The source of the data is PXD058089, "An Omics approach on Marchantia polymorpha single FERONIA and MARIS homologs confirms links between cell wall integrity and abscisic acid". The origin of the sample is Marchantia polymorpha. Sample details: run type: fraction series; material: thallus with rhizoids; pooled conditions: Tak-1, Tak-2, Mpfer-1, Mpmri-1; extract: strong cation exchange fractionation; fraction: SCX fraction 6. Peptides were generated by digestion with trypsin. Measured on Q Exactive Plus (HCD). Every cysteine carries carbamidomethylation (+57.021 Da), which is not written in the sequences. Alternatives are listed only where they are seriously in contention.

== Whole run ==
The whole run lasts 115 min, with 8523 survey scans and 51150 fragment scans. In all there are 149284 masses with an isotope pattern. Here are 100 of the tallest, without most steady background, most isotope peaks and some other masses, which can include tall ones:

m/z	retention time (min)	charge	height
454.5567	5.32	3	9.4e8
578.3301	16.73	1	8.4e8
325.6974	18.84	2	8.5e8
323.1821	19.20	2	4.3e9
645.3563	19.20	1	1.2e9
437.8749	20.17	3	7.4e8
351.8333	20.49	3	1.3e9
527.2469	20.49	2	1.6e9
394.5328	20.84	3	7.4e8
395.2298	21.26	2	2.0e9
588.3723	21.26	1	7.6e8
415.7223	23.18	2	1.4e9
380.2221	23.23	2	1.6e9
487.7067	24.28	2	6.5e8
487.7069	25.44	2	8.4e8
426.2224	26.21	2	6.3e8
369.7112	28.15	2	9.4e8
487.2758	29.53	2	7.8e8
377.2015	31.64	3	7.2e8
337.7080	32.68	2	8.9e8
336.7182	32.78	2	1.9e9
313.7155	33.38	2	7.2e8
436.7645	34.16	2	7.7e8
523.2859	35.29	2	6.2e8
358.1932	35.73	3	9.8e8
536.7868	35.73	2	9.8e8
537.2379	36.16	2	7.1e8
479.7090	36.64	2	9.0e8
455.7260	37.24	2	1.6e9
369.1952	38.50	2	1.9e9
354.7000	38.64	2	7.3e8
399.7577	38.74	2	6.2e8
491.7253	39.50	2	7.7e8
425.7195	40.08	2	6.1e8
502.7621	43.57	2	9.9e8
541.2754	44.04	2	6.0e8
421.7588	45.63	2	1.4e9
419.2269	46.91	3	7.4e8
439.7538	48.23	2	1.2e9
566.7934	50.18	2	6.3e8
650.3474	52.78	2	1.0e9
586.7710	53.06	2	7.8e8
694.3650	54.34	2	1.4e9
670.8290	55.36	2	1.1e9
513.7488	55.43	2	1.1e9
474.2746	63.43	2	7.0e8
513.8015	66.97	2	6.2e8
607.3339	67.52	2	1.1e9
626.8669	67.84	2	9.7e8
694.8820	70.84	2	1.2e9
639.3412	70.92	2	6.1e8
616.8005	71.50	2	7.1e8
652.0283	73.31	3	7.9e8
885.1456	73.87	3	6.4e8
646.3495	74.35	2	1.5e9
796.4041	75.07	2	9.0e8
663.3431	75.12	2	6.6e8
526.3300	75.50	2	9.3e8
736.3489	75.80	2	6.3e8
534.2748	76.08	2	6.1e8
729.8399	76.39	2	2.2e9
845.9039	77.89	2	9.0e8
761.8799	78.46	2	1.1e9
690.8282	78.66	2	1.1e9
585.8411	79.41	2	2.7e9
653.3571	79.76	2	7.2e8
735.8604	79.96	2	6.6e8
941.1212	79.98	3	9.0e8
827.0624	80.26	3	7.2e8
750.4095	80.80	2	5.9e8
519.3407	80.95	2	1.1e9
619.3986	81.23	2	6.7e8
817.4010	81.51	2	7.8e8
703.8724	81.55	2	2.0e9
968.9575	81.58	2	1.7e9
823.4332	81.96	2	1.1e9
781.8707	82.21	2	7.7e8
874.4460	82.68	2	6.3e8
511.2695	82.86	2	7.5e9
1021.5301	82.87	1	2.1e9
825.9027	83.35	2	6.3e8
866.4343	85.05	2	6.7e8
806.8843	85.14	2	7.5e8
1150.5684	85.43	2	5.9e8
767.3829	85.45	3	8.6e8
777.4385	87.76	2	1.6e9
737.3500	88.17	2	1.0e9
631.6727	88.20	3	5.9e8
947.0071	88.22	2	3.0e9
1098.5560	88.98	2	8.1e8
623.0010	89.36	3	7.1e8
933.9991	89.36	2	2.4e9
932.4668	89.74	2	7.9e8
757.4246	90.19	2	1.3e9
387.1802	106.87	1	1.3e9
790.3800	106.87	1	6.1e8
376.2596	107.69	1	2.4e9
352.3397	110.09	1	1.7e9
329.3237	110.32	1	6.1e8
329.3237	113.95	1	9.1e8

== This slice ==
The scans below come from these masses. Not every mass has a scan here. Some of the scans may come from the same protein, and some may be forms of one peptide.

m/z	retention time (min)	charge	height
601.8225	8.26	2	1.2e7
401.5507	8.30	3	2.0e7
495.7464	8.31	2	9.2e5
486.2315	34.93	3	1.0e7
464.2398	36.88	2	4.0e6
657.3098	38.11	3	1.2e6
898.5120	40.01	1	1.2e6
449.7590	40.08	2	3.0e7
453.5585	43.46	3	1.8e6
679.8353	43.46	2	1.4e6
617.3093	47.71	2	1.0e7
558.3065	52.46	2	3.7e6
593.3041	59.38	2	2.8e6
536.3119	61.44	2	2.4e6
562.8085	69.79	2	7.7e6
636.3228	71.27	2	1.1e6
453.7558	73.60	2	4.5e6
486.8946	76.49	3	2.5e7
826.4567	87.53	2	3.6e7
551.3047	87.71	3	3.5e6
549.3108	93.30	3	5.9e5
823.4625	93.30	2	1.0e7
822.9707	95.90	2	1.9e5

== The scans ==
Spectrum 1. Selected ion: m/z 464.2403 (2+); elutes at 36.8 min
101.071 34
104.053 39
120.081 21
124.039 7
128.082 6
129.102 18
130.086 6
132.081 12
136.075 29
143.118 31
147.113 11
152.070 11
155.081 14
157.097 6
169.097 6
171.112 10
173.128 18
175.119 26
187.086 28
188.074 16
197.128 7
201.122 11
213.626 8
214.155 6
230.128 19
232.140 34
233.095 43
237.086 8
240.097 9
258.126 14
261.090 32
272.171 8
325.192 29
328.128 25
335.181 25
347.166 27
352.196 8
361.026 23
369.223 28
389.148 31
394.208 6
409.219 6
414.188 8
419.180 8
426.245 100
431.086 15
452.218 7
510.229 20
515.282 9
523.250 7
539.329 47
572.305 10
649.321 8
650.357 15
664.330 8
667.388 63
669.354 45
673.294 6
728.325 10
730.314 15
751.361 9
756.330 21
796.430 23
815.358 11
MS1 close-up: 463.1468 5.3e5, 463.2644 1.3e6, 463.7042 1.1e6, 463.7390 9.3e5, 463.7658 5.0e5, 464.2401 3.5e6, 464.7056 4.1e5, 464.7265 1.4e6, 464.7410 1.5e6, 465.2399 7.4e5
Proposed peptide: MEQLGPPR
Estimated probability: 99%
Ion assignments:
101.071 34 immonium Q
104.053 39 immonium M
120.081 21 n/a
124.039 7 n/a
128.082 6 n/a
129.102 18 n/a
130.086 6 n/a
132.081 12 n/a
136.075 29 n/a
143.118 31 n/a
147.113 11 n/a
152.070 11 n/a
155.081 14 n/a
157.097 6 n/a
169.097 6 n/a
171.112 10 n/a
173.128 18 n/a
175.119 26 y1
187.086 28 n/a
188.074 16 n/a
197.128 7 n/a
201.122 11 n/a
213.626 8 y4 2+
214.155 6 n/a
230.128 19 n/a
232.140 34 n/a
233.095 43 a2
237.086 8 n/a
240.097 9 n/a
258.126 14 n/a
261.090 32 b2
272.171 8 y2
325.192 29 n/a
328.128 25 n/a
335.181 25 n/a
347.166 27 n/a
352.196 8 y3-NH3
361.026 23 n/a
369.223 28 y3
389.148 31 b3
394.208 6 n/a
409.219 6 y4-NH3
414.188 8 n/a
419.180 8 n/a
426.245 100 y4
431.086 15 n/a
452.218 7 n/a
510.229 20 n/a
515.282 9 n/a
523.250 7 n/a
539.329 47 y5
572.305 10 n/a
649.321 8 n/a
650.357 15 y6-NH3
664.330 8 n/a
667.388 63 y6
669.354 45 n/a
673.294 6 n/a
728.325 10 n/a
730.314 15 n/a
751.361 9 n/a
756.330 21 n/a
796.430 23 y7
815.358 11 n/a

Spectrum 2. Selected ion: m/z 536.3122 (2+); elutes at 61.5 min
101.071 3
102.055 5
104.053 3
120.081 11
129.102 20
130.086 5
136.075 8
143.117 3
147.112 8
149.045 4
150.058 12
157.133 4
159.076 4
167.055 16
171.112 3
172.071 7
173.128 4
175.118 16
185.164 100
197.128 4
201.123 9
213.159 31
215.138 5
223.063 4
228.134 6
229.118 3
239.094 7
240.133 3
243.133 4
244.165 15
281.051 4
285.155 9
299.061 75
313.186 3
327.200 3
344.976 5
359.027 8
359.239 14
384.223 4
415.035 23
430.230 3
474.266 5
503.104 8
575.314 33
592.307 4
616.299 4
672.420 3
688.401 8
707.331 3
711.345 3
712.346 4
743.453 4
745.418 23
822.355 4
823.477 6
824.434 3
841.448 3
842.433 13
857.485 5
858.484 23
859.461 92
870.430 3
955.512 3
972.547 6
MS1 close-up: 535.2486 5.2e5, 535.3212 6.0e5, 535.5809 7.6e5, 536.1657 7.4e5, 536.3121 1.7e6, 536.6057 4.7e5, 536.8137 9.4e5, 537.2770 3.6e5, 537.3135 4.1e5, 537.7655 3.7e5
Proposed peptide: VINGITDAIR
Estimated probability: 99%
Ion assignments:
101.071 3 n/a
102.055 5 n/a
104.053 3 n/a
120.081 11 n/a
129.102 20 n/a
130.086 5 n/a
136.075 8 n/a
143.117 3 int GI-CO
147.112 8 n/a
149.045 4 n/a
150.058 12 n/a
157.133 4 n/a
159.076 4 n/a
167.055 16 n/a
171.112 3 int GI
172.071 7 int NG
173.128 4 n/a
175.118 16 y1
185.164 100 a2
197.128 4 int IT-H2O
201.123 9 n/a
213.159 31 b2
215.138 5 int IT
223.063 4 n/a
228.134 6 int IN
229.118 3 n/a
239.094 7 n/a
240.133 3 n/a
243.133 4 n/a
244.165 15 n/a
281.051 4 n/a
285.155 9 int ING
299.061 75 n/a
313.186 3 n/a
327.200 3 b3
344.976 5 n/a
359.027 8 n/a
359.239 14 y3
384.223 4 b4
415.035 23 n/a
430.230 3 y8 2+
474.266 5 y4
503.104 8 n/a
575.314 33 y5
592.307 4 n/a
616.299 4 n/a
672.420 3 n/a
688.401 8 y6
707.331 3 n/a
711.345 3 n/a
712.346 4 n/a
743.453 4 n/a
745.418 23 y7
822.355 4 n/a
823.477 6 n/a
824.434 3 n/a
841.448 3 y8-H2O
842.433 13 y8-NH3
857.485 5 n/a
858.484 23 n/a
859.461 92 y8
870.430 3 n/a
955.512 3 y9-NH3
972.547 6 y9

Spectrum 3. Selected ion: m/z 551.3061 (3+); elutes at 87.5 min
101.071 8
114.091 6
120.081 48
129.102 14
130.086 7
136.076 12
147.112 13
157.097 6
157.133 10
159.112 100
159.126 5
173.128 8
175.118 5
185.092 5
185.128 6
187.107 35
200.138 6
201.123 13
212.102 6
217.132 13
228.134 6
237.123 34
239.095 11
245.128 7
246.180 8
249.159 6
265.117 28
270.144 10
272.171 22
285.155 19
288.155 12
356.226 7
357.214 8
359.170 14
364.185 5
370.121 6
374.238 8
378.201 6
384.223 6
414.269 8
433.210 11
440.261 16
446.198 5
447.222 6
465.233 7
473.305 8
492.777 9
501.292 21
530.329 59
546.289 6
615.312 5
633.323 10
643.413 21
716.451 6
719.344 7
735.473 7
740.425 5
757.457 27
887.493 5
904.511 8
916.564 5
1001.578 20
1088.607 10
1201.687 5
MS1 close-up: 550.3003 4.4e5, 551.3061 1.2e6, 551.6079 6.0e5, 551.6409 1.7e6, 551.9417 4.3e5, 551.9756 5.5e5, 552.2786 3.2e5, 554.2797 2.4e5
Proposed peptide: SVTYLSPFNLGVQVK
Estimated probability: 99%
Ion assignments:
101.071 8 immonium Q
114.091 6 n/a
120.081 48 immonium F
129.102 14 y1-H2O
130.086 7 y1-NH3
136.076 12 immonium Y
147.112 13 y1
157.097 6 int GV
157.133 10 n/a
159.112 100 a2
159.126 5 n/a
173.128 8 int VT-CO
175.118 5 n/a
185.092 5 int SP
185.128 6 n/a
187.107 35 b2
200.138 6 int NL-CO
201.123 13 int VT
212.102 6 n/a
217.132 13 int PF-CO
228.134 6 int NL
237.123 34 int TY-CO
239.095 11 n/a
245.128 7 int PF
246.180 8 y2
249.159 6 n/a
265.117 28 int TY
270.144 10 b3-H2O
272.171 22 n/a
285.155 19 int NLG
288.155 12 b3
356.226 7 y3-H2O
357.214 8 y3-NH3
359.170 14 int PFN
364.185 5 int VTY
370.121 6 n/a
374.238 8 y3
378.201 6 int TYL
384.223 6 int NLGV
414.269 8 n/a
433.210 11 b4-H2O
440.261 16 n/a
446.198 5 n/a
447.222 6 n/a
465.233 7 int TYLS
473.305 8 y4
492.777 9 y9-NH3 2+
501.292 21 y9 2+
530.329 59 y5
546.289 6 b5-H2O
615.312 5 n/a
633.323 10 b6-H2O
643.413 21 y6
716.451 6 n/a
719.344 7 n/a
735.473 7 n/a
740.425 5 y7-NH3
757.457 27 y7
887.493 5 y8-NH3
904.511 8 y8
916.564 5 n/a
1001.578 20 y9
1088.607 10 y10
1201.687 5 y11

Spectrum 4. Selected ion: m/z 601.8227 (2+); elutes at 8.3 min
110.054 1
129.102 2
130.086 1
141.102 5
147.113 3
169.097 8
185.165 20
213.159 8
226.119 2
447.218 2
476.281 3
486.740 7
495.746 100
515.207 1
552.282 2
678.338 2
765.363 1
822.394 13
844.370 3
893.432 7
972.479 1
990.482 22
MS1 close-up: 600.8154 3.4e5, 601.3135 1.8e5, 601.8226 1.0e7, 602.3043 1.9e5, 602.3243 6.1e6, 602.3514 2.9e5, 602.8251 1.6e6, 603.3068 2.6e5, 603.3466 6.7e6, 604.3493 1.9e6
Proposed peptide: VIPAGSSDGGSKK
Estimated probability: 99%
Ion assignments:
110.054 1 n/a
129.102 2 y1-H2O
130.086 1 y1-NH3
141.102 5 int PA-CO
147.113 3 y1
169.097 8 int PA
185.165 20 a2
213.159 8 b2
226.119 2 int PAG
447.218 2 y10 2+
476.281 3 y5
486.740 7 y11-H2O 2+
495.746 100 y11 2+
515.207 1 int PAGSSD
552.282 2 y12 2+
678.338 2 y7
765.363 1 y8
822.394 13 y9
844.370 3 n/a
893.432 7 y10
972.479 1 y11-H2O
990.482 22 y11

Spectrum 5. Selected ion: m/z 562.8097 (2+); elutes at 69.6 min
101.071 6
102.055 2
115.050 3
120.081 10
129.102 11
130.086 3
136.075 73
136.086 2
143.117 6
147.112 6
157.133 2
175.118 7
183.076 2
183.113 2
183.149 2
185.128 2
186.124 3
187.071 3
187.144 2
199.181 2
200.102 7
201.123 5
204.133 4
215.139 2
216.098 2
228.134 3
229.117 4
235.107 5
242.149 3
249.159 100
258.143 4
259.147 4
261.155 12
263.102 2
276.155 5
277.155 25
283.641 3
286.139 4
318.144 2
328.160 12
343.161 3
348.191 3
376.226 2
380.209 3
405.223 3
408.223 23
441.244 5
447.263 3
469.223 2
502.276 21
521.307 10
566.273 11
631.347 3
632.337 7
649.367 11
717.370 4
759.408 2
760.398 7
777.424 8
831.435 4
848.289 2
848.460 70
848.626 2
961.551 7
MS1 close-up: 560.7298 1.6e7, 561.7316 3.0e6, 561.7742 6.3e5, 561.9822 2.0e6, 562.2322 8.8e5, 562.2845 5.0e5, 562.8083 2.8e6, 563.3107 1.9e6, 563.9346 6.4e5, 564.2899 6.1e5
Proposed peptide: YIAQQIFGGK
Estimated probability: 99%
Ion assignments:
101.071 6 immonium Q
102.055 2 n/a
115.050 3 int GG
120.081 10 immonium F
129.102 11 y1-H2O
130.086 3 y1-NH3
136.075 73 immonium Y
136.086 2 n/a
143.117 6 n/a
147.112 6 y1
157.133 2 int IA-CO
175.118 7 n/a
183.076 2 n/a
183.113 2 n/a
183.149 2 n/a
185.128 2 int IA
186.124 3 y2-H2O
187.071 3 n/a
187.144 2 n/a
199.181 2 n/a
200.102 7 int AQ
201.123 5 n/a
204.133 4 y2
215.139 2 n/a
216.098 2 n/a
228.134 3 n/a
229.117 4 n/a
235.107 5 n/a
242.149 3 int QI
249.159 100 a2
258.143 4 n/a
259.147 4 n/a
261.155 12 y3
263.102 2 n/a
276.155 5 n/a
277.155 25 b2
283.641 3 n/a
286.139 4 n/a
318.144 2 n/a
328.160 12 int AQQ
343.161 3 n/a
348.191 3 b3
376.226 2 n/a
380.209 3 n/a
405.223 3 n/a
408.223 23 y4
441.244 5 int IAQQ
447.263 3 n/a
469.223 2 n/a
502.276 21 n/a
521.307 10 y5
566.273 11 n/a
631.347 3 n/a
632.337 7 y6-NH3
649.367 11 y6
717.370 4 n/a
759.408 2 n/a
760.398 7 y7-NH3
777.424 8 y7
831.435 4 y8-NH3
848.289 2 n/a
848.460 70 y8
848.626 2 n/a
961.551 7 y9

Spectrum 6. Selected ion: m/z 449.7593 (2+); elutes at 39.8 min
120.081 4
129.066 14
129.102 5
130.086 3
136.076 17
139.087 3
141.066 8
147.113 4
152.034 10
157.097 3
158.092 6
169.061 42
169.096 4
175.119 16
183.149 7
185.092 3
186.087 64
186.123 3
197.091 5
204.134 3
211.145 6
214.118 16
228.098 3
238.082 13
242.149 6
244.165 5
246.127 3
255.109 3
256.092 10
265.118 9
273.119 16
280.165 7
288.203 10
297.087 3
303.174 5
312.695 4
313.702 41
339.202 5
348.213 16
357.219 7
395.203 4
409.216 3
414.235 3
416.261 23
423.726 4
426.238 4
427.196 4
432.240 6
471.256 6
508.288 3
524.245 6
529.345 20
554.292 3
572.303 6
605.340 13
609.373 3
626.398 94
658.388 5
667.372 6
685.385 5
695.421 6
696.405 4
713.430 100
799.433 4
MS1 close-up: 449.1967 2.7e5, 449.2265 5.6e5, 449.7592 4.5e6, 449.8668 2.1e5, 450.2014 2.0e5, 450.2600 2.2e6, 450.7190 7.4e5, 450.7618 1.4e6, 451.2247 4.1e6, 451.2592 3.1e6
Proposed peptide: GQSPLQIR
Estimated probability: 99%
Ion assignments:
120.081 4 n/a
129.066 14 n/a
129.102 5 n/a
130.086 3 n/a
136.076 17 n/a
139.087 3 n/a
141.066 8 n/a
147.113 4 n/a
152.034 10 n/a
157.097 3 int SP-CO
158.092 6 a2
169.061 42 b2-NH3
169.096 4 n/a
175.119 16 y1
183.149 7 int PL-CO
185.092 3 int SP
186.087 64 b2
186.123 3 n/a
197.091 5 n/a
204.134 3 n/a
211.145 6 int PL
214.118 16 n/a
228.098 3 n/a
238.082 13 n/a
242.149 6 int LQ
244.165 5 n/a
246.127 3 n/a
255.109 3 b3-H2O
256.092 10 b3-NH3
265.118 9 n/a
273.119 16 b3
280.165 7 n/a
288.203 10 y2
297.087 3 n/a
303.174 5 n/a
312.695 4 n/a
313.702 41 y5 2+
339.202 5 int PLQ
348.213 16 y6-H2O 2+
357.219 7 y6 2+
395.203 4 n/a
409.216 3 n/a
414.235 3 n/a
416.261 23 y3
423.726 4 n/a
426.238 4 int QSPL
427.196 4 n/a
432.240 6 n/a
471.256 6 n/a
508.288 3 n/a
524.245 6 n/a
529.345 20 y4
554.292 3 n/a
572.303 6 n/a
605.340 13 n/a
609.373 3 y5-NH3
626.398 94 y5
658.388 5 n/a
667.372 6 n/a
685.385 5 n/a
695.421 6 y6-H2O
696.405 4 y6-NH3
713.430 100 y6
799.433 4 n/a

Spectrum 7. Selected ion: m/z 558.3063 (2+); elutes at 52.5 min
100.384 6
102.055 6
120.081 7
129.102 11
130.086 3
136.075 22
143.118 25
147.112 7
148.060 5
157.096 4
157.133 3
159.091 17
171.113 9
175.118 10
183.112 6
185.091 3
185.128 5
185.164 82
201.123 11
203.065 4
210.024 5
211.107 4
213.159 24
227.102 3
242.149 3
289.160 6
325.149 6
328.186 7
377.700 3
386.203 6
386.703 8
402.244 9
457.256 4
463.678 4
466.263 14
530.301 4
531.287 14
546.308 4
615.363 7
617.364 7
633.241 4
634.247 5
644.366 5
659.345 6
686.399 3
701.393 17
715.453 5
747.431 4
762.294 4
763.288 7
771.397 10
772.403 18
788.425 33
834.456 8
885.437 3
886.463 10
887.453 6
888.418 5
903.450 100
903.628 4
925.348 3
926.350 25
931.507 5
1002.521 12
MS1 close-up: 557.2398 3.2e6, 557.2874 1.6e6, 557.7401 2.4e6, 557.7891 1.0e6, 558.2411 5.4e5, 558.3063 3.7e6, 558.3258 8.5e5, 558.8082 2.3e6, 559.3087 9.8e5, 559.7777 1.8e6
Proposed peptide: LVDSGIEINR
Estimated probability: 99%
Ion assignments:
100.384 6 n/a
102.055 6 immonium E
120.081 7 n/a
129.102 11 n/a
130.086 3 n/a
136.075 22 n/a
143.118 25 int GI-CO
147.112 7 n/a
148.060 5 n/a
157.096 4 n/a
157.133 3 n/a
159.091 17 n/a
171.113 9 int GI
175.118 10 y1
183.112 6 n/a
185.091 3 n/a
185.128 5 n/a
185.164 82 a2
201.123 11 n/a
203.065 4 int DS
210.024 5 n/a
211.107 4 n/a
213.159 24 b2
227.102 3 n/a
242.149 3 n/a
289.160 6 y2
325.149 6 n/a
328.186 7 b3
377.700 3 n/a
386.203 6 y7-NH3 2+
386.703 8 n/a
402.244 9 y3
457.256 4 n/a
463.678 4 n/a
466.263 14 n/a
530.301 4 n/a
531.287 14 y4
546.308 4 n/a
615.363 7 n/a
617.364 7 n/a
633.241 4 n/a
634.247 5 n/a
644.366 5 y5
659.345 6 n/a
686.399 3 n/a
701.393 17 y6
715.453 5 n/a
747.431 4 n/a
762.294 4 n/a
763.288 7 n/a
771.397 10 y7-NH3
772.403 18 n/a
788.425 33 y7
834.456 8 n/a
885.437 3 y8-H2O
886.463 10 n/a
887.453 6 n/a
888.418 5 n/a
903.450 100 y8
903.628 4 n/a
925.348 3 n/a
926.350 25 n/a
931.507 5 n/a
1002.521 12 y9

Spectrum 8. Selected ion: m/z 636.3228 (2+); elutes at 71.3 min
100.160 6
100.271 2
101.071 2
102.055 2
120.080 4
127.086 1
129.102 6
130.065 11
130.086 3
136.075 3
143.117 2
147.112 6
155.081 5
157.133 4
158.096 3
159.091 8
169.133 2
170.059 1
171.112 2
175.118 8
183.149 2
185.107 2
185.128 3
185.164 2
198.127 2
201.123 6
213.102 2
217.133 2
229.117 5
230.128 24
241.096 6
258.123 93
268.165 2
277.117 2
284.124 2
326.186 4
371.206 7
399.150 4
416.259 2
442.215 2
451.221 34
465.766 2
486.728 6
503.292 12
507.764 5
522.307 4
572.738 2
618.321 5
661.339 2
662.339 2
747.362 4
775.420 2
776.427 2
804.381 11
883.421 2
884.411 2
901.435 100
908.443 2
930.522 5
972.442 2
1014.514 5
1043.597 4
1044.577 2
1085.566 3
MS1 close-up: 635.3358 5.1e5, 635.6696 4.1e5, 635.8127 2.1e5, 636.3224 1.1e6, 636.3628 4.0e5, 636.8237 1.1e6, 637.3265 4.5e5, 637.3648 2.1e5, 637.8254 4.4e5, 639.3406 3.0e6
Proposed peptide: WAIPGEDSAAVR
Estimated probability: 99%
Ion assignments:
100.160 6 n/a
100.271 2 n/a
101.071 2 n/a
102.055 2 immonium E
120.080 4 n/a
127.086 1 int PG-CO
129.102 6 n/a
130.065 11 n/a
130.086 3 n/a
136.075 3 n/a
143.117 2 int AV-CO
147.112 6 n/a
155.081 5 int PG
157.133 4 int AI-CO
158.096 3 n/a
159.091 8 immonium W
169.133 2 n/a
170.059 1 n/a
171.112 2 int AV
175.118 8 y1
183.149 2 n/a
185.107 2 n/a
185.128 3 int AI
185.164 2 n/a
198.127 2 n/a
201.123 6 n/a
213.102 2 n/a
217.133 2 n/a
229.117 5 n/a
230.128 24 a2
241.096 6 n/a
258.123 93 b2
268.165 2 int IPG
277.117 2 n/a
284.124 2 int PGE
326.186 4 n/a
371.206 7 b3
399.150 4 int PGED
416.259 2 y4
442.215 2 y9-H2O 2+
451.221 34 y9 2+
465.766 2 n/a
486.728 6 n/a
503.292 12 y5
507.764 5 y10 2+
522.307 4 n/a
572.738 2 n/a
618.321 5 y6
661.339 2 n/a
662.339 2 n/a
747.362 4 y7
775.420 2 n/a
776.427 2 n/a
804.381 11 y8
883.421 2 y9-H2O
884.411 2 y9-NH3
901.435 100 y9
908.443 2 n/a
930.522 5 n/a
972.442 2 n/a
1014.514 5 y10
1043.597 4 n/a
1044.577 2 n/a
1085.566 3 n/a

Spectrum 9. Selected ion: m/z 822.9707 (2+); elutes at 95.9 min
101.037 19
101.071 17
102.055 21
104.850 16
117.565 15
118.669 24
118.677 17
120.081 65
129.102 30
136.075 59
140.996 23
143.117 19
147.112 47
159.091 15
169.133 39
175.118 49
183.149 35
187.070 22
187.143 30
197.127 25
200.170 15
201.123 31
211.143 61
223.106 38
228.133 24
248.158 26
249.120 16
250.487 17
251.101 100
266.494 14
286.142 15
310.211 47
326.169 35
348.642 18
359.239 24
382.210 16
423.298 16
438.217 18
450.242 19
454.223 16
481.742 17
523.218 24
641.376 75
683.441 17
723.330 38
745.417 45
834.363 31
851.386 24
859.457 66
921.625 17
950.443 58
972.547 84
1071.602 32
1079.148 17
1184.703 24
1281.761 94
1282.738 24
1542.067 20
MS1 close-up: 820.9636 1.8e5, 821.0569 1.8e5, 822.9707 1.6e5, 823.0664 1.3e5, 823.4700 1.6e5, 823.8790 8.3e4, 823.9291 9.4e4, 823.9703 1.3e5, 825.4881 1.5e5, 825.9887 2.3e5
Compared with scan 2, this peptide measures about 573.32 Da heavier. Shared peaks include scan 2's y1, y3, y7, y8 and y9.
Proposed peptide: SYLPLVINGITDAIR
Estimated probability: 99%
Ion assignments:
101.037 19 n/a
101.071 17 n/a
102.055 21 n/a
104.850 16 n/a
117.565 15 n/a
118.669 24 n/a
118.677 17 n/a
120.081 65 n/a
129.102 30 n/a
136.075 59 immonium Y
140.996 23 n/a
143.117 19 n/a
147.112 47 n/a
159.091 15 n/a
169.133 39 n/a
175.118 49 y1
183.149 35 n/a
187.070 22 n/a
187.143 30 n/a
197.127 25 n/a
200.170 15 n/a
201.123 31 n/a
211.143 61 n/a
223.106 38 a2
228.133 24 n/a
248.158 26 n/a
249.120 16 n/a
250.487 17 n/a
251.101 100 b2
266.494 14 n/a
286.142 15 n/a
310.211 47 int PLV
326.169 35 n/a
348.642 18 n/a
359.239 24 y3
382.210 16 n/a
423.298 16 int LPLV
438.217 18 n/a
450.242 19 n/a
454.223 16 n/a
481.742 17 n/a
523.218 24 n/a
641.376 75 y12 2+
683.441 17 n/a
723.330 38 n/a
745.417 45 y7
834.363 31 n/a
851.386 24 n/a
859.457 66 y8
921.625 17 n/a
950.443 58 n/a
972.547 84 y9
1071.602 32 y10
1079.148 17 n/a
1184.703 24 y11
1281.761 94 y12
1282.738 24 n/a
1542.067 20 n/a

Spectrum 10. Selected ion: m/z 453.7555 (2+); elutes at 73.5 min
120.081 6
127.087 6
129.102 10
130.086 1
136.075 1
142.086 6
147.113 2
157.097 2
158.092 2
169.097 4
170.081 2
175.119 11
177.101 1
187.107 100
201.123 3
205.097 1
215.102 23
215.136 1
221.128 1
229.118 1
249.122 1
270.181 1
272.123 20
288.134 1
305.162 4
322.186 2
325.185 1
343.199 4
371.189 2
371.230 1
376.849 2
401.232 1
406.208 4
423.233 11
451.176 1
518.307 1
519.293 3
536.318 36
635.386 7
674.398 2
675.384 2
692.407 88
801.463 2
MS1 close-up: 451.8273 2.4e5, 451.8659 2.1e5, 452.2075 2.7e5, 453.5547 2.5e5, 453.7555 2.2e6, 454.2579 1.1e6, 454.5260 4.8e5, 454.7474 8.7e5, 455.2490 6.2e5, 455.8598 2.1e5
Proposed peptide: DVGVLTFR
Estimated probability: 99%
Ion assignments:
120.081 6 immonium F
127.087 6 n/a
129.102 10 int VG-CO
130.086 1 n/a
136.075 1 n/a
142.086 6 n/a
147.113 2 n/a
157.097 2 int VG
158.092 2 y1-NH3
169.097 4 n/a
170.081 2 n/a
175.119 11 y1
177.101 1 n/a
187.107 100 a2
201.123 3 n/a
205.097 1 n/a
215.102 23 b2
215.136 1 n/a
221.128 1 int TF-CO
229.118 1 n/a
249.122 1 int TF
270.181 1 int GVL
272.123 20 b3
288.134 1 n/a
305.162 4 y2-NH3
322.186 2 y2
325.185 1 n/a
343.199 4 a4
371.189 2 b4
371.230 1 int GVLT
376.849 2 n/a
401.232 1 n/a
406.208 4 y3-NH3
423.233 11 y3
451.176 1 n/a
518.307 1 y4-H2O
519.293 3 y4-NH3
536.318 36 y4
635.386 7 y5
674.398 2 y6-H2O
675.384 2 y6-NH3
692.407 88 y6
801.463 2 n/a

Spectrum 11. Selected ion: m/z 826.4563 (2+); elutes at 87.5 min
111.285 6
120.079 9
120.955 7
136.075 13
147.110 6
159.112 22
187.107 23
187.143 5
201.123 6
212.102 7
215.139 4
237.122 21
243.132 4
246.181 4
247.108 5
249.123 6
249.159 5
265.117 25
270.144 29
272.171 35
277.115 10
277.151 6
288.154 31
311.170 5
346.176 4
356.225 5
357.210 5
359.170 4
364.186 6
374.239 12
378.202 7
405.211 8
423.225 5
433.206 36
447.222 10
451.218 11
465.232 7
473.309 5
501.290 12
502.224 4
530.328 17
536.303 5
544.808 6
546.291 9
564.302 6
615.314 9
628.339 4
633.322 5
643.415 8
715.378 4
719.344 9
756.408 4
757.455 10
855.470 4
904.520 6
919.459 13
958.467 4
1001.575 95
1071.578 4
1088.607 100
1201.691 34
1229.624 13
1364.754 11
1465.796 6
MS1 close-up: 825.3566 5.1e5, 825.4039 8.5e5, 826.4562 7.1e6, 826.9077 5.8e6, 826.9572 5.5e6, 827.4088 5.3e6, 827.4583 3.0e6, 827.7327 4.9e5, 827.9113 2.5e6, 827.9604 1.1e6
The same neutral mass as scan 3, at another charge and at about the same time. The peaks in common include that scan's y5, y6, y7, y8, y9, y9 2+, y10 and y11.
Proposed peptide: SVTYLSPFNLGVQVK
Estimated probability: 99%
Ion assignments:
111.285 6 n/a
120.079 9 immonium F
120.955 7 n/a
136.075 13 immonium Y
147.110 6 y1
159.112 22 a2
187.107 23 b2
187.143 5 n/a
201.123 6 int VT
212.102 7 n/a
215.139 4 n/a
237.122 21 int TY-CO
243.132 4 n/a
246.181 4 y2
247.108 5 int TY-H2O
249.123 6 n/a
249.159 5 n/a
265.117 25 int TY
270.144 29 b3-H2O
272.171 35 n/a
277.115 10 n/a
277.151 6 n/a
288.154 31 b3
311.170 5 n/a
346.176 4 int VTY-H2O
356.225 5 n/a
357.210 5 y3-NH3
359.170 4 int PFN
364.186 6 int VTY
374.239 12 y3
378.202 7 int TYL
405.211 8 n/a
423.225 5 a4
433.206 36 b4-H2O
447.222 10 n/a
451.218 11 b4
465.232 7 int TYLS
473.309 5 y4
501.290 12 y9 2+
502.224 4 n/a
530.328 17 y5
536.303 5 a5
544.808 6 y10 2+
546.291 9 b5-H2O
564.302 6 b5
615.314 9 n/a
628.339 4 int PFNLGV
633.322 5 b6-H2O
643.415 8 y6
715.378 4 n/a
719.344 9 n/a
756.408 4 n/a
757.455 10 y7
855.470 4 n/a
904.520 6 y8
919.459 13 n/a
958.467 4 n/a
1001.575 95 y9
1071.578 4 y10-NH3
1088.607 100 y10
1201.691 34 y11
1229.624 13 n/a
1364.754 11 y12
1465.796 6 y13

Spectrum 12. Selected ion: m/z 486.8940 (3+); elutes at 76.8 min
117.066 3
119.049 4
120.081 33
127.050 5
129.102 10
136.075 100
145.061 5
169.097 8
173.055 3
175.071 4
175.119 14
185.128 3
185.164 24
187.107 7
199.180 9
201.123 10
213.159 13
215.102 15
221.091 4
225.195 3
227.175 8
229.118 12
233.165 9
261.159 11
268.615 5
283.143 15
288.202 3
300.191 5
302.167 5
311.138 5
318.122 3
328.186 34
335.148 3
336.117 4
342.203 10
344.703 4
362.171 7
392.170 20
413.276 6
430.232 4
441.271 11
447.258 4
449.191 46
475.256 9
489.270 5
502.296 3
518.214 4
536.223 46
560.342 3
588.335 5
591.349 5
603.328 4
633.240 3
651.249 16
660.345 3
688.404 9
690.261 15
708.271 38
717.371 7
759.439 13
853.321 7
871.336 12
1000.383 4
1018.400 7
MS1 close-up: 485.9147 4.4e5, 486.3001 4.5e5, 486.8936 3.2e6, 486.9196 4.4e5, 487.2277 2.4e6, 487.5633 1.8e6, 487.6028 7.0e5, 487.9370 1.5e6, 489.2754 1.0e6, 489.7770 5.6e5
Proposed peptide: unknown

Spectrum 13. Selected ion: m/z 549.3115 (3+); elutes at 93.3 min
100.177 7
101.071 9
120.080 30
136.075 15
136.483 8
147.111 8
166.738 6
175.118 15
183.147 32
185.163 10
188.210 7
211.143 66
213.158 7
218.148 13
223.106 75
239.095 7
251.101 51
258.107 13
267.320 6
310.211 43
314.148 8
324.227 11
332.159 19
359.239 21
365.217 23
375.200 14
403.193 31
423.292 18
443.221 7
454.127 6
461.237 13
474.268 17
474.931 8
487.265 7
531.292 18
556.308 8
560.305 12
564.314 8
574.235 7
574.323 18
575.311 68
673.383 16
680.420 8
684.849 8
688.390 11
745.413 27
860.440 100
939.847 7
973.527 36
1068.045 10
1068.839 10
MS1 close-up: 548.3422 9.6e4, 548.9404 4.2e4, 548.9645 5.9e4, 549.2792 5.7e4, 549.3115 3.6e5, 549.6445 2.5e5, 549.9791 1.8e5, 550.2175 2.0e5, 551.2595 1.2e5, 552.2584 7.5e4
Compared with scan 9, this peptide measures about 0.99 Da heavier. The peaks in common include scan 9's b2, y1, y3 and y7. Moved by the same mass: that scan's y8 to 860.440, y9 to 973.527.
Proposed peptide: SYLPLVIN[Deamidated]GITDAIR
Estimated probability: 90%
Ion assignments:
100.177 7 n/a
101.071 9 n/a
120.080 30 n/a
136.075 15 immonium Y
136.483 8 n/a
147.111 8 n/a
166.738 6 n/a
175.118 15 y1
183.147 32 int LP-CO
185.163 10 int LV-CO
188.210 7 n/a
211.143 66 int LP
213.158 7 int LV
218.148 13 n/a
223.106 75 a2
239.095 7 n/a
251.101 51 b2
258.107 13 n/a
267.320 6 n/a
310.211 43 int PLV
314.148 8 n/a
324.227 11 int LPL
332.159 19 n/a
359.239 21 y3
365.217 23 n/a
375.200 14 n/a
403.193 31 n/a
423.292 18 int LPLV
443.221 7 b4-H2O
454.127 6 n/a
461.237 13 b4
474.268 17 y4
474.931 8 n/a
487.265 7 y9 2+
531.292 18 n/a
556.308 8 b5-H2O
560.305 12 n/a
564.314 8 n/a
574.235 7 n/a
574.323 18 b5
575.311 68 y5
673.383 16 b6
680.420 8 n/a
684.849 8 n/a
688.390 11 y6
745.413 27 y7
860.440 100 y8
939.847 7 n/a
973.527 36 y9
1068.045 10 n/a
1068.839 10 n/a

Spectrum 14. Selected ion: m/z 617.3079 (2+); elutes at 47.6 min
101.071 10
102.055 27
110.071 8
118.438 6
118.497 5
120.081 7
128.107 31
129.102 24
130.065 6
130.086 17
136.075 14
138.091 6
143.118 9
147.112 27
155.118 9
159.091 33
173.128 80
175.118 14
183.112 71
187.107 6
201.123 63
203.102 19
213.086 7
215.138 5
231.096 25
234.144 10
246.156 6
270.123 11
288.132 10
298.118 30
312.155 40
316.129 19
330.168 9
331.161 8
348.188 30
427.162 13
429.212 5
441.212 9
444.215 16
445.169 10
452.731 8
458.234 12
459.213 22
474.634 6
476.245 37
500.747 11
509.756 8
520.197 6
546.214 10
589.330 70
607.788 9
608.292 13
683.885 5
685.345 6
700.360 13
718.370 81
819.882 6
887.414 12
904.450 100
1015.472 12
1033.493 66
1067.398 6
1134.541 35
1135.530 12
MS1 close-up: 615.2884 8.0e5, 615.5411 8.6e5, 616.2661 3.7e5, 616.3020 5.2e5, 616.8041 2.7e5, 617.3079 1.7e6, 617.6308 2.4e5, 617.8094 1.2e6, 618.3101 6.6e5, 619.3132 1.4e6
Proposed peptide: VTEWELQNSK
Estimated probability: 99%
Ion assignments:
101.071 10 immonium Q
102.055 27 immonium E
110.071 8 n/a
118.438 6 n/a
118.497 5 n/a
120.081 7 n/a
128.107 31 n/a
129.102 24 y1-H2O
130.065 6 n/a
130.086 17 y1-NH3
136.075 14 n/a
138.091 6 n/a
143.118 9 n/a
147.112 27 y1
155.118 9 n/a
159.091 33 immonium W
173.128 80 a2
175.118 14 n/a
183.112 71 b2-H2O
187.107 6 n/a
201.123 63 b2
203.102 19 int TE-CO
213.086 7 int TE-H2O
215.138 5 n/a
231.096 25 int TE
234.144 10 y2
246.156 6 n/a
270.123 11 n/a
288.132 10 int EW-CO
298.118 30 int EW-H2O
312.155 40 b3-H2O
316.129 19 int EW
330.168 9 b3
331.161 8 y3-NH3
348.188 30 y3
427.162 13 int EWE-H2O
429.212 5 int WEL
441.212 9 n/a
444.215 16 y7-NH3 2+
445.169 10 int EWE
452.731 8 y7 2+
458.234 12 y4-H2O
459.213 22 n/a
474.634 6 n/a
476.245 37 y4
500.747 11 n/a
509.756 8 n/a
520.197 6 n/a
546.214 10 n/a
589.330 70 y5
607.788 9 n/a
608.292 13 n/a
683.885 5 n/a
685.345 6 n/a
700.360 13 y6-H2O
718.370 81 y6
819.882 6 n/a
887.414 12 y7-NH3
904.450 100 y7
1015.472 12 y8-H2O
1033.493 66 y8
1067.398 6 n/a
1134.541 35 y9
1135.530 12 n/a

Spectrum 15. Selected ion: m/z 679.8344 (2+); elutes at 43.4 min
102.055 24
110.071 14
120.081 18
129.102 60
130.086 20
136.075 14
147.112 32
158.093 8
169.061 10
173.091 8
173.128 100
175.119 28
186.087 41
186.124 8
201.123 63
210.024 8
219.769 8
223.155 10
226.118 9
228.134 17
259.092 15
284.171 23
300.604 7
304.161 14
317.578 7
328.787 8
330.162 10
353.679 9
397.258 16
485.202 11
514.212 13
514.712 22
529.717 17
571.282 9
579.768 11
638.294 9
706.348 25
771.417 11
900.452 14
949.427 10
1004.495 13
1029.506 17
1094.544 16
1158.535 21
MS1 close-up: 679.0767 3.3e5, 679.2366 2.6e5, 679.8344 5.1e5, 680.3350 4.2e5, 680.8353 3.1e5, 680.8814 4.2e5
Proposed peptide: SLEEENM[Oxidation]ILHK
Estimated probability: 99%
Ion assignments:
102.055 24 immonium E
110.071 14 immonium H
120.081 18 n/a
129.102 60 y1-H2O
130.086 20 y1-NH3
136.075 14 n/a
147.112 32 y1
158.093 8 n/a
169.061 10 n/a
173.091 8 n/a
173.128 100 a2
175.119 28 n/a
186.087 41 n/a
186.124 8 n/a
201.123 63 b2
210.024 8 n/a
219.769 8 n/a
223.155 10 n/a
226.118 9 n/a
228.134 17 n/a
259.092 15 int EE
284.171 23 y2
300.604 7 n/a
304.161 14 n/a
317.578 7 n/a
328.787 8 n/a
330.162 10 b3
353.679 9 n/a
397.258 16 y3
485.202 11 n/a
514.212 13 n/a
514.712 22 n/a
529.717 17 n/a
571.282 9 n/a
579.768 11 y9 2+
638.294 9 n/a
706.348 25 n/a
771.417 11 y6
900.452 14 y7
949.427 10 n/a
1004.495 13 n/a
1029.506 17 y8
1094.544 16 y9-CH4SO
1158.535 21 y9

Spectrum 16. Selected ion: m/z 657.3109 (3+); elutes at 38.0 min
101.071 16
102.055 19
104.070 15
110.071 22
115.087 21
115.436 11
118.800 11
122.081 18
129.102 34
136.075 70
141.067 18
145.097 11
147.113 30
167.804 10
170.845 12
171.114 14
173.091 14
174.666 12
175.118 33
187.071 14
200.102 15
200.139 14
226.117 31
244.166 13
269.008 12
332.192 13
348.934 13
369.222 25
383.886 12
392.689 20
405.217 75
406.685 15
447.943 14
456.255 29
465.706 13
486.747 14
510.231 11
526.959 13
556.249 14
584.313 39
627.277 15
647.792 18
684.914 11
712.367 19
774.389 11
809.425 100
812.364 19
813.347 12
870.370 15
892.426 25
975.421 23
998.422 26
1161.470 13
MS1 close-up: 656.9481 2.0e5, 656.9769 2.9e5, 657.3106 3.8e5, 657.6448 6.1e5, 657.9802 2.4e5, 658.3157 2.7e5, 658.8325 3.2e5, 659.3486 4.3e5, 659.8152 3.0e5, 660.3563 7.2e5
Proposed peptide: ADPSYHAAGQYPQQSPPR
Estimated probability: 99%
Ion assignments:
101.071 16 immonium Q
102.055 19 n/a
104.070 15 n/a
110.071 22 immonium H
115.087 21 n/a
115.436 11 n/a
118.800 11 n/a
122.081 18 n/a
129.102 34 n/a
136.075 70 immonium Y
141.067 18 n/a
145.097 11 n/a
147.113 30 n/a
167.804 10 n/a
170.845 12 n/a
171.114 14 n/a
173.091 14 n/a
174.666 12 n/a
175.118 33 y1
187.071 14 b2
200.102 15 int AAG
200.139 14 n/a
226.117 31 int PQ
244.166 13 n/a
269.008 12 n/a
332.192 13 n/a
348.934 13 n/a
369.222 25 y3
383.886 12 n/a
392.689 20 n/a
405.217 75 y7 2+
406.685 15 n/a
447.943 14 n/a
456.255 29 y4
465.706 13 n/a
486.747 14 y8 2+
510.231 11 n/a
526.959 13 n/a
556.249 14 int PSYHA
584.313 39 y5
627.277 15 n/a
647.792 18 n/a
684.914 11 n/a
712.367 19 y6
774.389 11 n/a
809.425 100 y7
812.364 19 n/a
813.347 12 b8
870.370 15 b9
892.426 25 y16 2+
975.421 23 n/a
998.422 26 b10
1161.470 13 n/a

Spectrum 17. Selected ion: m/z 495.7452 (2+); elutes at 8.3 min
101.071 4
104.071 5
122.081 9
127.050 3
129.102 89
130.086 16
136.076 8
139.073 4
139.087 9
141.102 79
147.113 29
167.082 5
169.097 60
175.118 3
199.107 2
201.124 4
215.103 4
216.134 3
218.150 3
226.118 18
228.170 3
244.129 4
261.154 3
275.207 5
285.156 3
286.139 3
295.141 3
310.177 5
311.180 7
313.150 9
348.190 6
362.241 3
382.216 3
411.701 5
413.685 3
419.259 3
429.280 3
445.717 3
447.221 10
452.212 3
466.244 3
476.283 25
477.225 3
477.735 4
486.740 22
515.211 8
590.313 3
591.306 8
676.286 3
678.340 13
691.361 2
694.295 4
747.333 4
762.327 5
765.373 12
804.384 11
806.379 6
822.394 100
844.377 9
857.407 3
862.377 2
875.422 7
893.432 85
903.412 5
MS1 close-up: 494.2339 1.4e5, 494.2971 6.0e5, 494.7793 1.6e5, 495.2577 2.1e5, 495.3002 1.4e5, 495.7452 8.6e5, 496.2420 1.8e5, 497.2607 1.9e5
Compared with scan 4, the neutral mass is about 212.16 Da lighter. Shared peaks include scan 4's y1, y5, y7, y8, y9, y10 and y10 2+.
Proposed peptide: PAGSSDGGSKK
Estimated probability: 99%
Ion assignments:
101.071 4 n/a
104.071 5 n/a
122.081 9 n/a
127.050 3 n/a
129.102 89 y1-H2O
130.086 16 y1-NH3
136.076 8 n/a
139.073 4 n/a
139.087 9 n/a
141.102 79 a2
147.113 29 y1
167.082 5 n/a
169.097 60 b2
175.118 3 n/a
199.107 2 n/a
201.124 4 n/a
215.103 4 n/a
216.134 3 int SK
218.150 3 n/a
226.118 18 b3
228.170 3 n/a
244.129 4 n/a
261.154 3 n/a
275.207 5 y2
285.156 3 a4
286.139 3 n/a
295.141 3 b4-H2O
310.177 5 n/a
311.180 7 n/a
313.150 9 b4
348.190 6 n/a
362.241 3 y3
382.216 3 n/a
411.701 5 y9 2+
413.685 3 b10-H2O 2+
419.259 3 y4
429.280 3 n/a
445.717 3 n/a
447.221 10 y10 2+
452.212 3 n/a
466.244 3 n/a
476.283 25 y5
477.225 3 n/a
477.735 4 n/a
486.740 22 precursor-H2O 2+
515.211 8 b6
590.313 3 n/a
591.306 8 y6
676.286 3 n/a
678.340 13 y7
691.361 2 n/a
694.295 4 n/a
747.333 4 n/a
762.327 5 n/a
765.373 12 y8
804.384 11 y9-H2O
806.379 6 n/a
822.394 100 y9
844.377 9 b10
857.407 3 n/a
862.377 2 n/a
875.422 7 y10-H2O
893.432 85 y10
903.412 5 n/a

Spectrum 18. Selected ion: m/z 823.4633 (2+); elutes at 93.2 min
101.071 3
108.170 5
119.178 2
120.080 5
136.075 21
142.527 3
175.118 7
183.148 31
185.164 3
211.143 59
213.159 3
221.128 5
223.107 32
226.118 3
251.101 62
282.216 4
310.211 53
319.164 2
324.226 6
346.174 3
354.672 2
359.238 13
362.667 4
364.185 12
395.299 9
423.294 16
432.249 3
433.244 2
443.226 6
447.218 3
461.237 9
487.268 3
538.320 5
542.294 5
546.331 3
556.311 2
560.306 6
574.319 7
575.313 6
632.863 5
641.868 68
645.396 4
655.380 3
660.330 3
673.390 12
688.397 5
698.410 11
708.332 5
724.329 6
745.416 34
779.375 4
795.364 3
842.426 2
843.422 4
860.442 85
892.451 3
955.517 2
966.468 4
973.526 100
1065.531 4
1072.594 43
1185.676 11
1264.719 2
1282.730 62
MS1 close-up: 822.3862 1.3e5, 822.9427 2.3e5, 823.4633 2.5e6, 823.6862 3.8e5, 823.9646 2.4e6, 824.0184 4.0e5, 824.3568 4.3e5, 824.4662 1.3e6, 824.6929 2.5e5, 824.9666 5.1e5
The same neutral mass as scan 13, at another charge and at about the same time. Recurring here: scan 13's y1, y3, y5, y6, y7, y8, y9 and y9 2+.
Proposed peptide: SYLPLVIN[Deamidated]GITDAIR
Estimated probability: 99%
Ion assignments:
101.071 3 n/a
108.170 5 n/a
119.178 2 n/a
120.080 5 n/a
136.075 21 immonium Y
142.527 3 n/a
175.118 7 y1
183.148 31 int LP-CO
185.164 3 int LV-CO
211.143 59 int LP
213.159 3 int LV
221.128 5 n/a
223.107 32 a2
226.118 3 n/a
251.101 62 b2
282.216 4 n/a
310.211 53 int PLV
319.164 2 n/a
324.226 6 int LPL
346.174 3 b3-H2O
354.672 2 n/a
359.238 13 y3
362.667 4 n/a
364.185 12 b3
395.299 9 n/a
423.294 16 int LPLV
432.249 3 n/a
433.244 2 a4
443.226 6 b4-H2O
447.218 3 n/a
461.237 9 b4
487.268 3 y9 2+
538.320 5 int PLVIN[Deamidated]
542.294 5 n/a
546.331 3 n/a
556.311 2 b5-H2O
560.306 6 n/a
574.319 7 b5
575.313 6 y5
632.863 5 y12-H2O 2+
641.868 68 y12 2+
645.396 4 a6
655.380 3 b6-H2O
660.330 3 n/a
673.390 12 b6
688.397 5 y6
698.410 11 y13 2+
708.332 5 n/a
724.329 6 n/a
745.416 34 y7
779.375 4 n/a
795.364 3 n/a
842.426 2 y8-H2O
843.422 4 y8-NH3
860.442 85 y8
892.451 3 n/a
955.517 2 y9-H2O
966.468 4 n/a
973.526 100 y9
1065.531 4 n/a
1072.594 43 y10
1185.676 11 y11
1264.719 2 y12-H2O
1282.730 62 y12

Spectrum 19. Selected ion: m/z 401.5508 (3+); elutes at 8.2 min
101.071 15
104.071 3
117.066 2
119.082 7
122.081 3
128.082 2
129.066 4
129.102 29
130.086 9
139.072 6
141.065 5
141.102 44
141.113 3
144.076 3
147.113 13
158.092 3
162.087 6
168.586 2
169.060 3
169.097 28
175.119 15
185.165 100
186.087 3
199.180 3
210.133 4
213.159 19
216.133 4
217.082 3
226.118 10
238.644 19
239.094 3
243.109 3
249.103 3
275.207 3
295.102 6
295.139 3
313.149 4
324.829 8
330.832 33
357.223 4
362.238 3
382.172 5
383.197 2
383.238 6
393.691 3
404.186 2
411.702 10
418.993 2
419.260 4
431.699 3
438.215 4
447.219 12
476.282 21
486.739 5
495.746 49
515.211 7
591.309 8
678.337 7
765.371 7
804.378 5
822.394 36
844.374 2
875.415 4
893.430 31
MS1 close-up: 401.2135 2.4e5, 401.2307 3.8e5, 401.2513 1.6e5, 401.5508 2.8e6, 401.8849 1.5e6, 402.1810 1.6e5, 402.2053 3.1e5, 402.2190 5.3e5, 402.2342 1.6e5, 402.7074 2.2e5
Same neutral mass as scan 4, at another charge and at about the same time. Recurring here: scan 4's y1, y5, y7, y8, y9, y10, y10 2+ and y11 2+.
Proposed peptide: VIPAGSSDGGSKK
Estimated probability: 99%
Ion assignments:
101.071 15 int AG-CO
104.071 3 n/a
117.066 2 n/a
119.082 7 n/a
122.081 3 n/a
128.082 2 n/a
129.066 4 int AG
129.102 29 y1-H2O
130.086 9 y1-NH3
139.072 6 n/a
141.065 5 n/a
141.102 44 int PA-CO
141.113 3 n/a
144.076 3 n/a
147.113 13 y1
158.092 3 n/a
162.087 6 n/a
168.586 2 n/a
169.060 3 n/a
169.097 28 int PA
175.119 15 n/a
185.165 100 a2
186.087 3 n/a
199.180 3 n/a
210.133 4 y4 2+
213.159 19 b2
216.133 4 int SK
217.082 3 n/a
226.118 10 int PAG
238.644 19 y5 2+
239.094 3 n/a
243.109 3 n/a
249.103 3 n/a
275.207 3 y2
295.102 6 n/a
295.139 3 n/a
313.149 4 int PAGS
324.829 8 n/a
330.832 33 y11 3+
357.223 4 n/a
362.238 3 y3
382.172 5 n/a
383.197 2 n/a
383.238 6 n/a
393.691 3 n/a
404.186 2 n/a
411.702 10 y9 2+
418.993 2 n/a
419.260 4 y4
431.699 3 n/a
438.215 4 y10-H2O 2+
447.219 12 y10 2+
476.282 21 y5
486.739 5 y11-H2O 2+
495.746 49 y11 2+
515.211 7 int PAGSSD
591.309 8 y6
678.337 7 y7
765.371 7 y8
804.378 5 y9-H2O
822.394 36 y9
844.374 2 n/a
875.415 4 y10-H2O
893.430 31 y10

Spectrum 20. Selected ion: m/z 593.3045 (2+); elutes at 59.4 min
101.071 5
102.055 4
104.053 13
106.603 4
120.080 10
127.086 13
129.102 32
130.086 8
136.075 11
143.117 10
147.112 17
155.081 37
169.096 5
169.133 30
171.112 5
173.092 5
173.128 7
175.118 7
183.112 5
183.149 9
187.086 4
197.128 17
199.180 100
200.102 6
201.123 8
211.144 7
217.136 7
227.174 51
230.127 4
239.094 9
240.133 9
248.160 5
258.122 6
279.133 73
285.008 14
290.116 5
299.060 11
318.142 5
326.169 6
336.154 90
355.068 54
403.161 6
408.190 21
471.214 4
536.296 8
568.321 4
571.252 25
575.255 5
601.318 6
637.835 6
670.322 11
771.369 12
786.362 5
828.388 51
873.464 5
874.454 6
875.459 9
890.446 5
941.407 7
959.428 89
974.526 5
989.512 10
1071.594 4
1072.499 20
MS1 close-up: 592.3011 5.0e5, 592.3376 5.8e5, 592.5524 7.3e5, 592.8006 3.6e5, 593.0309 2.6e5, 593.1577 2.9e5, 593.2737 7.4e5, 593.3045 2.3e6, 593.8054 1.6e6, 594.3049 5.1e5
Proposed peptide: ILMGTVYCTK
Estimated probability: 99%
Ion assignments:
101.071 5 n/a
102.055 4 n/a
104.053 13 immonium M
106.603 4 n/a
120.080 10 n/a
127.086 13 n/a
129.102 32 y1-H2O
130.086 8 y1-NH3
136.075 11 immonium Y
143.117 10 n/a
147.112 17 y1
155.081 37 n/a
169.096 5 n/a
169.133 30 n/a
171.112 5 n/a
173.092 5 n/a
173.128 7 int TV-CO
175.118 7 n/a
183.112 5 int TV-H2O
183.149 9 n/a
187.086 4 n/a
197.128 17 n/a
199.180 100 a2
200.102 6 n/a
201.123 8 int TV
211.144 7 n/a
217.136 7 n/a
227.174 51 b2
230.127 4 n/a
239.094 9 n/a
240.133 9 n/a
248.160 5 y2
258.122 6 n/a
279.133 73 n/a
285.008 14 n/a
290.116 5 int MGT
299.060 11 n/a
318.142 5 n/a
326.169 6 n/a
336.154 90 n/a
355.068 54 n/a
403.161 6 n/a
408.190 21 y3
471.214 4 y8-H2O 2+
536.296 8 n/a
568.321 4 n/a
571.252 25 y4
575.255 5 n/a
601.318 6 n/a
637.835 6 n/a
670.322 11 y5
771.369 12 y6
786.362 5 n/a
828.388 51 y7
873.464 5 n/a
874.454 6 n/a
875.459 9 n/a
890.446 5 n/a
941.407 7 n/a
959.428 89 y8
974.526 5 n/a
989.512 10 n/a
1071.594 4 n/a
1072.499 20 n/a

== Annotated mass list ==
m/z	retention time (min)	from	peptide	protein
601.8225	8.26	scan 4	VIPAGSSDGGSKK	Small ribosomal subunit protein uS17 N-terminal domain-containing protein (A0A176W922)
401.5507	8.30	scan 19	VIPAGSSDGGSKK	Small ribosomal subunit protein uS17 N-terminal domain-containing protein (A0A176W922)
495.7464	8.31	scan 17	PAGSSDGGSKK	Small ribosomal subunit protein uS17 N-terminal domain-containing protein (A0A176W922)
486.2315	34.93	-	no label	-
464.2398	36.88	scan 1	MEQLGPPR	AIR9-like A9 domain-containing protein (A0AAF6AXQ5)
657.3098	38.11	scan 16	ADPSYHAAGQYPQQSPPR	AIR9-like A9 domain-containing protein (A0AAF6AXQ5)
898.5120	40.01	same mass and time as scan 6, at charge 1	GQSPLQIR	GDSL esterase/lipase (A0A176VNT9)
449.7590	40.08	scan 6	GQSPLQIR	GDSL esterase/lipase (A0A176VNT9)
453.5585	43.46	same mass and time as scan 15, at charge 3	SLEEENM[Oxidation]ILHK	AIR9-like A9 domain-containing protein (A0AAF6AXQ5)
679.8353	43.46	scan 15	SLEEENM[Oxidation]ILHK	AIR9-like A9 domain-containing protein (A0AAF6AXQ5)
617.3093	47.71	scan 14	VTEWELQNSK	AIR9-like A9 domain-containing protein (A0AAF6AXQ5)
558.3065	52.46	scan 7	LVDSGIEINR	Acyl-[acyl-carrier-protein] hydrolase (A0A176VDC1)
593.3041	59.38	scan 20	ILMGTVYCTK	Small ribosomal subunit protein uS17 N-terminal domain-containing protein (A0A176W922)
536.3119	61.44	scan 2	VINGITDAIR	GDSL esterase/lipase (A0A176VNT9)
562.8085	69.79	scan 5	YIAQQIFGGK	GDSL esterase/lipase (A0A176VNT9)
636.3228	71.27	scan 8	WAIPGEDSAAVR	Acyl-[acyl-carrier-protein] hydrolase (A0A176VDC1)
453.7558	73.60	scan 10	DVGVLTFR	AIR9-like A9 domain-containing protein (A0AAF6AXQ5)
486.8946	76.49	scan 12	no label	-
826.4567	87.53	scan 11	SVTYLSPFNLGVQVK	GDSL esterase/lipase (A0A176VNT9)
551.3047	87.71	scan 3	SVTYLSPFNLGVQVK	GDSL esterase/lipase (A0A176VNT9)
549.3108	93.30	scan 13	SYLPLVIN[Deamidated]GITDAIR	GDSL esterase/lipase (A0A176VNT9)
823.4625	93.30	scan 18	SYLPLVIN[Deamidated]GITDAIR	GDSL esterase/lipase (A0A176VNT9)
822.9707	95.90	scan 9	SYLPLVINGITDAIR	GDSL esterase/lipase (A0A176VNT9)

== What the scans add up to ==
- Scans 1, 10, 14, 15 and 16: 5 peptides of AIR9-like A9 domain-containing protein (Mp_3g05520, A0AAF6AXQ5). These scans cover residues 116-133, 308-318, 448-465 and 786-793 of its 815 residues.
- Scans 2, 3, 5, 6, 9, 11, 13 and 18: 5 peptides of GDSL esterase/lipase (AXG93_1504s1270, A0A176VNT9). These scans cover residues 114-128, 177-199 and 350-359 of its 377 residues.
- Scans 4, 17, 19 and 20: 3 peptides of Small ribosomal subunit protein uS17 N-terminal domain-containing protein (AXG93_4003s1220, A0A176W922). These scans cover residues 71-80 and 143-155 of its 160 residues.
- Scans 7 and 8: 2 peptides of Acyl-[acyl-carrier-protein] hydrolase (AXG93_2566s1040, A0A176VDC1). These scans cover residues 353-364 and 483-492 of its 507 residues.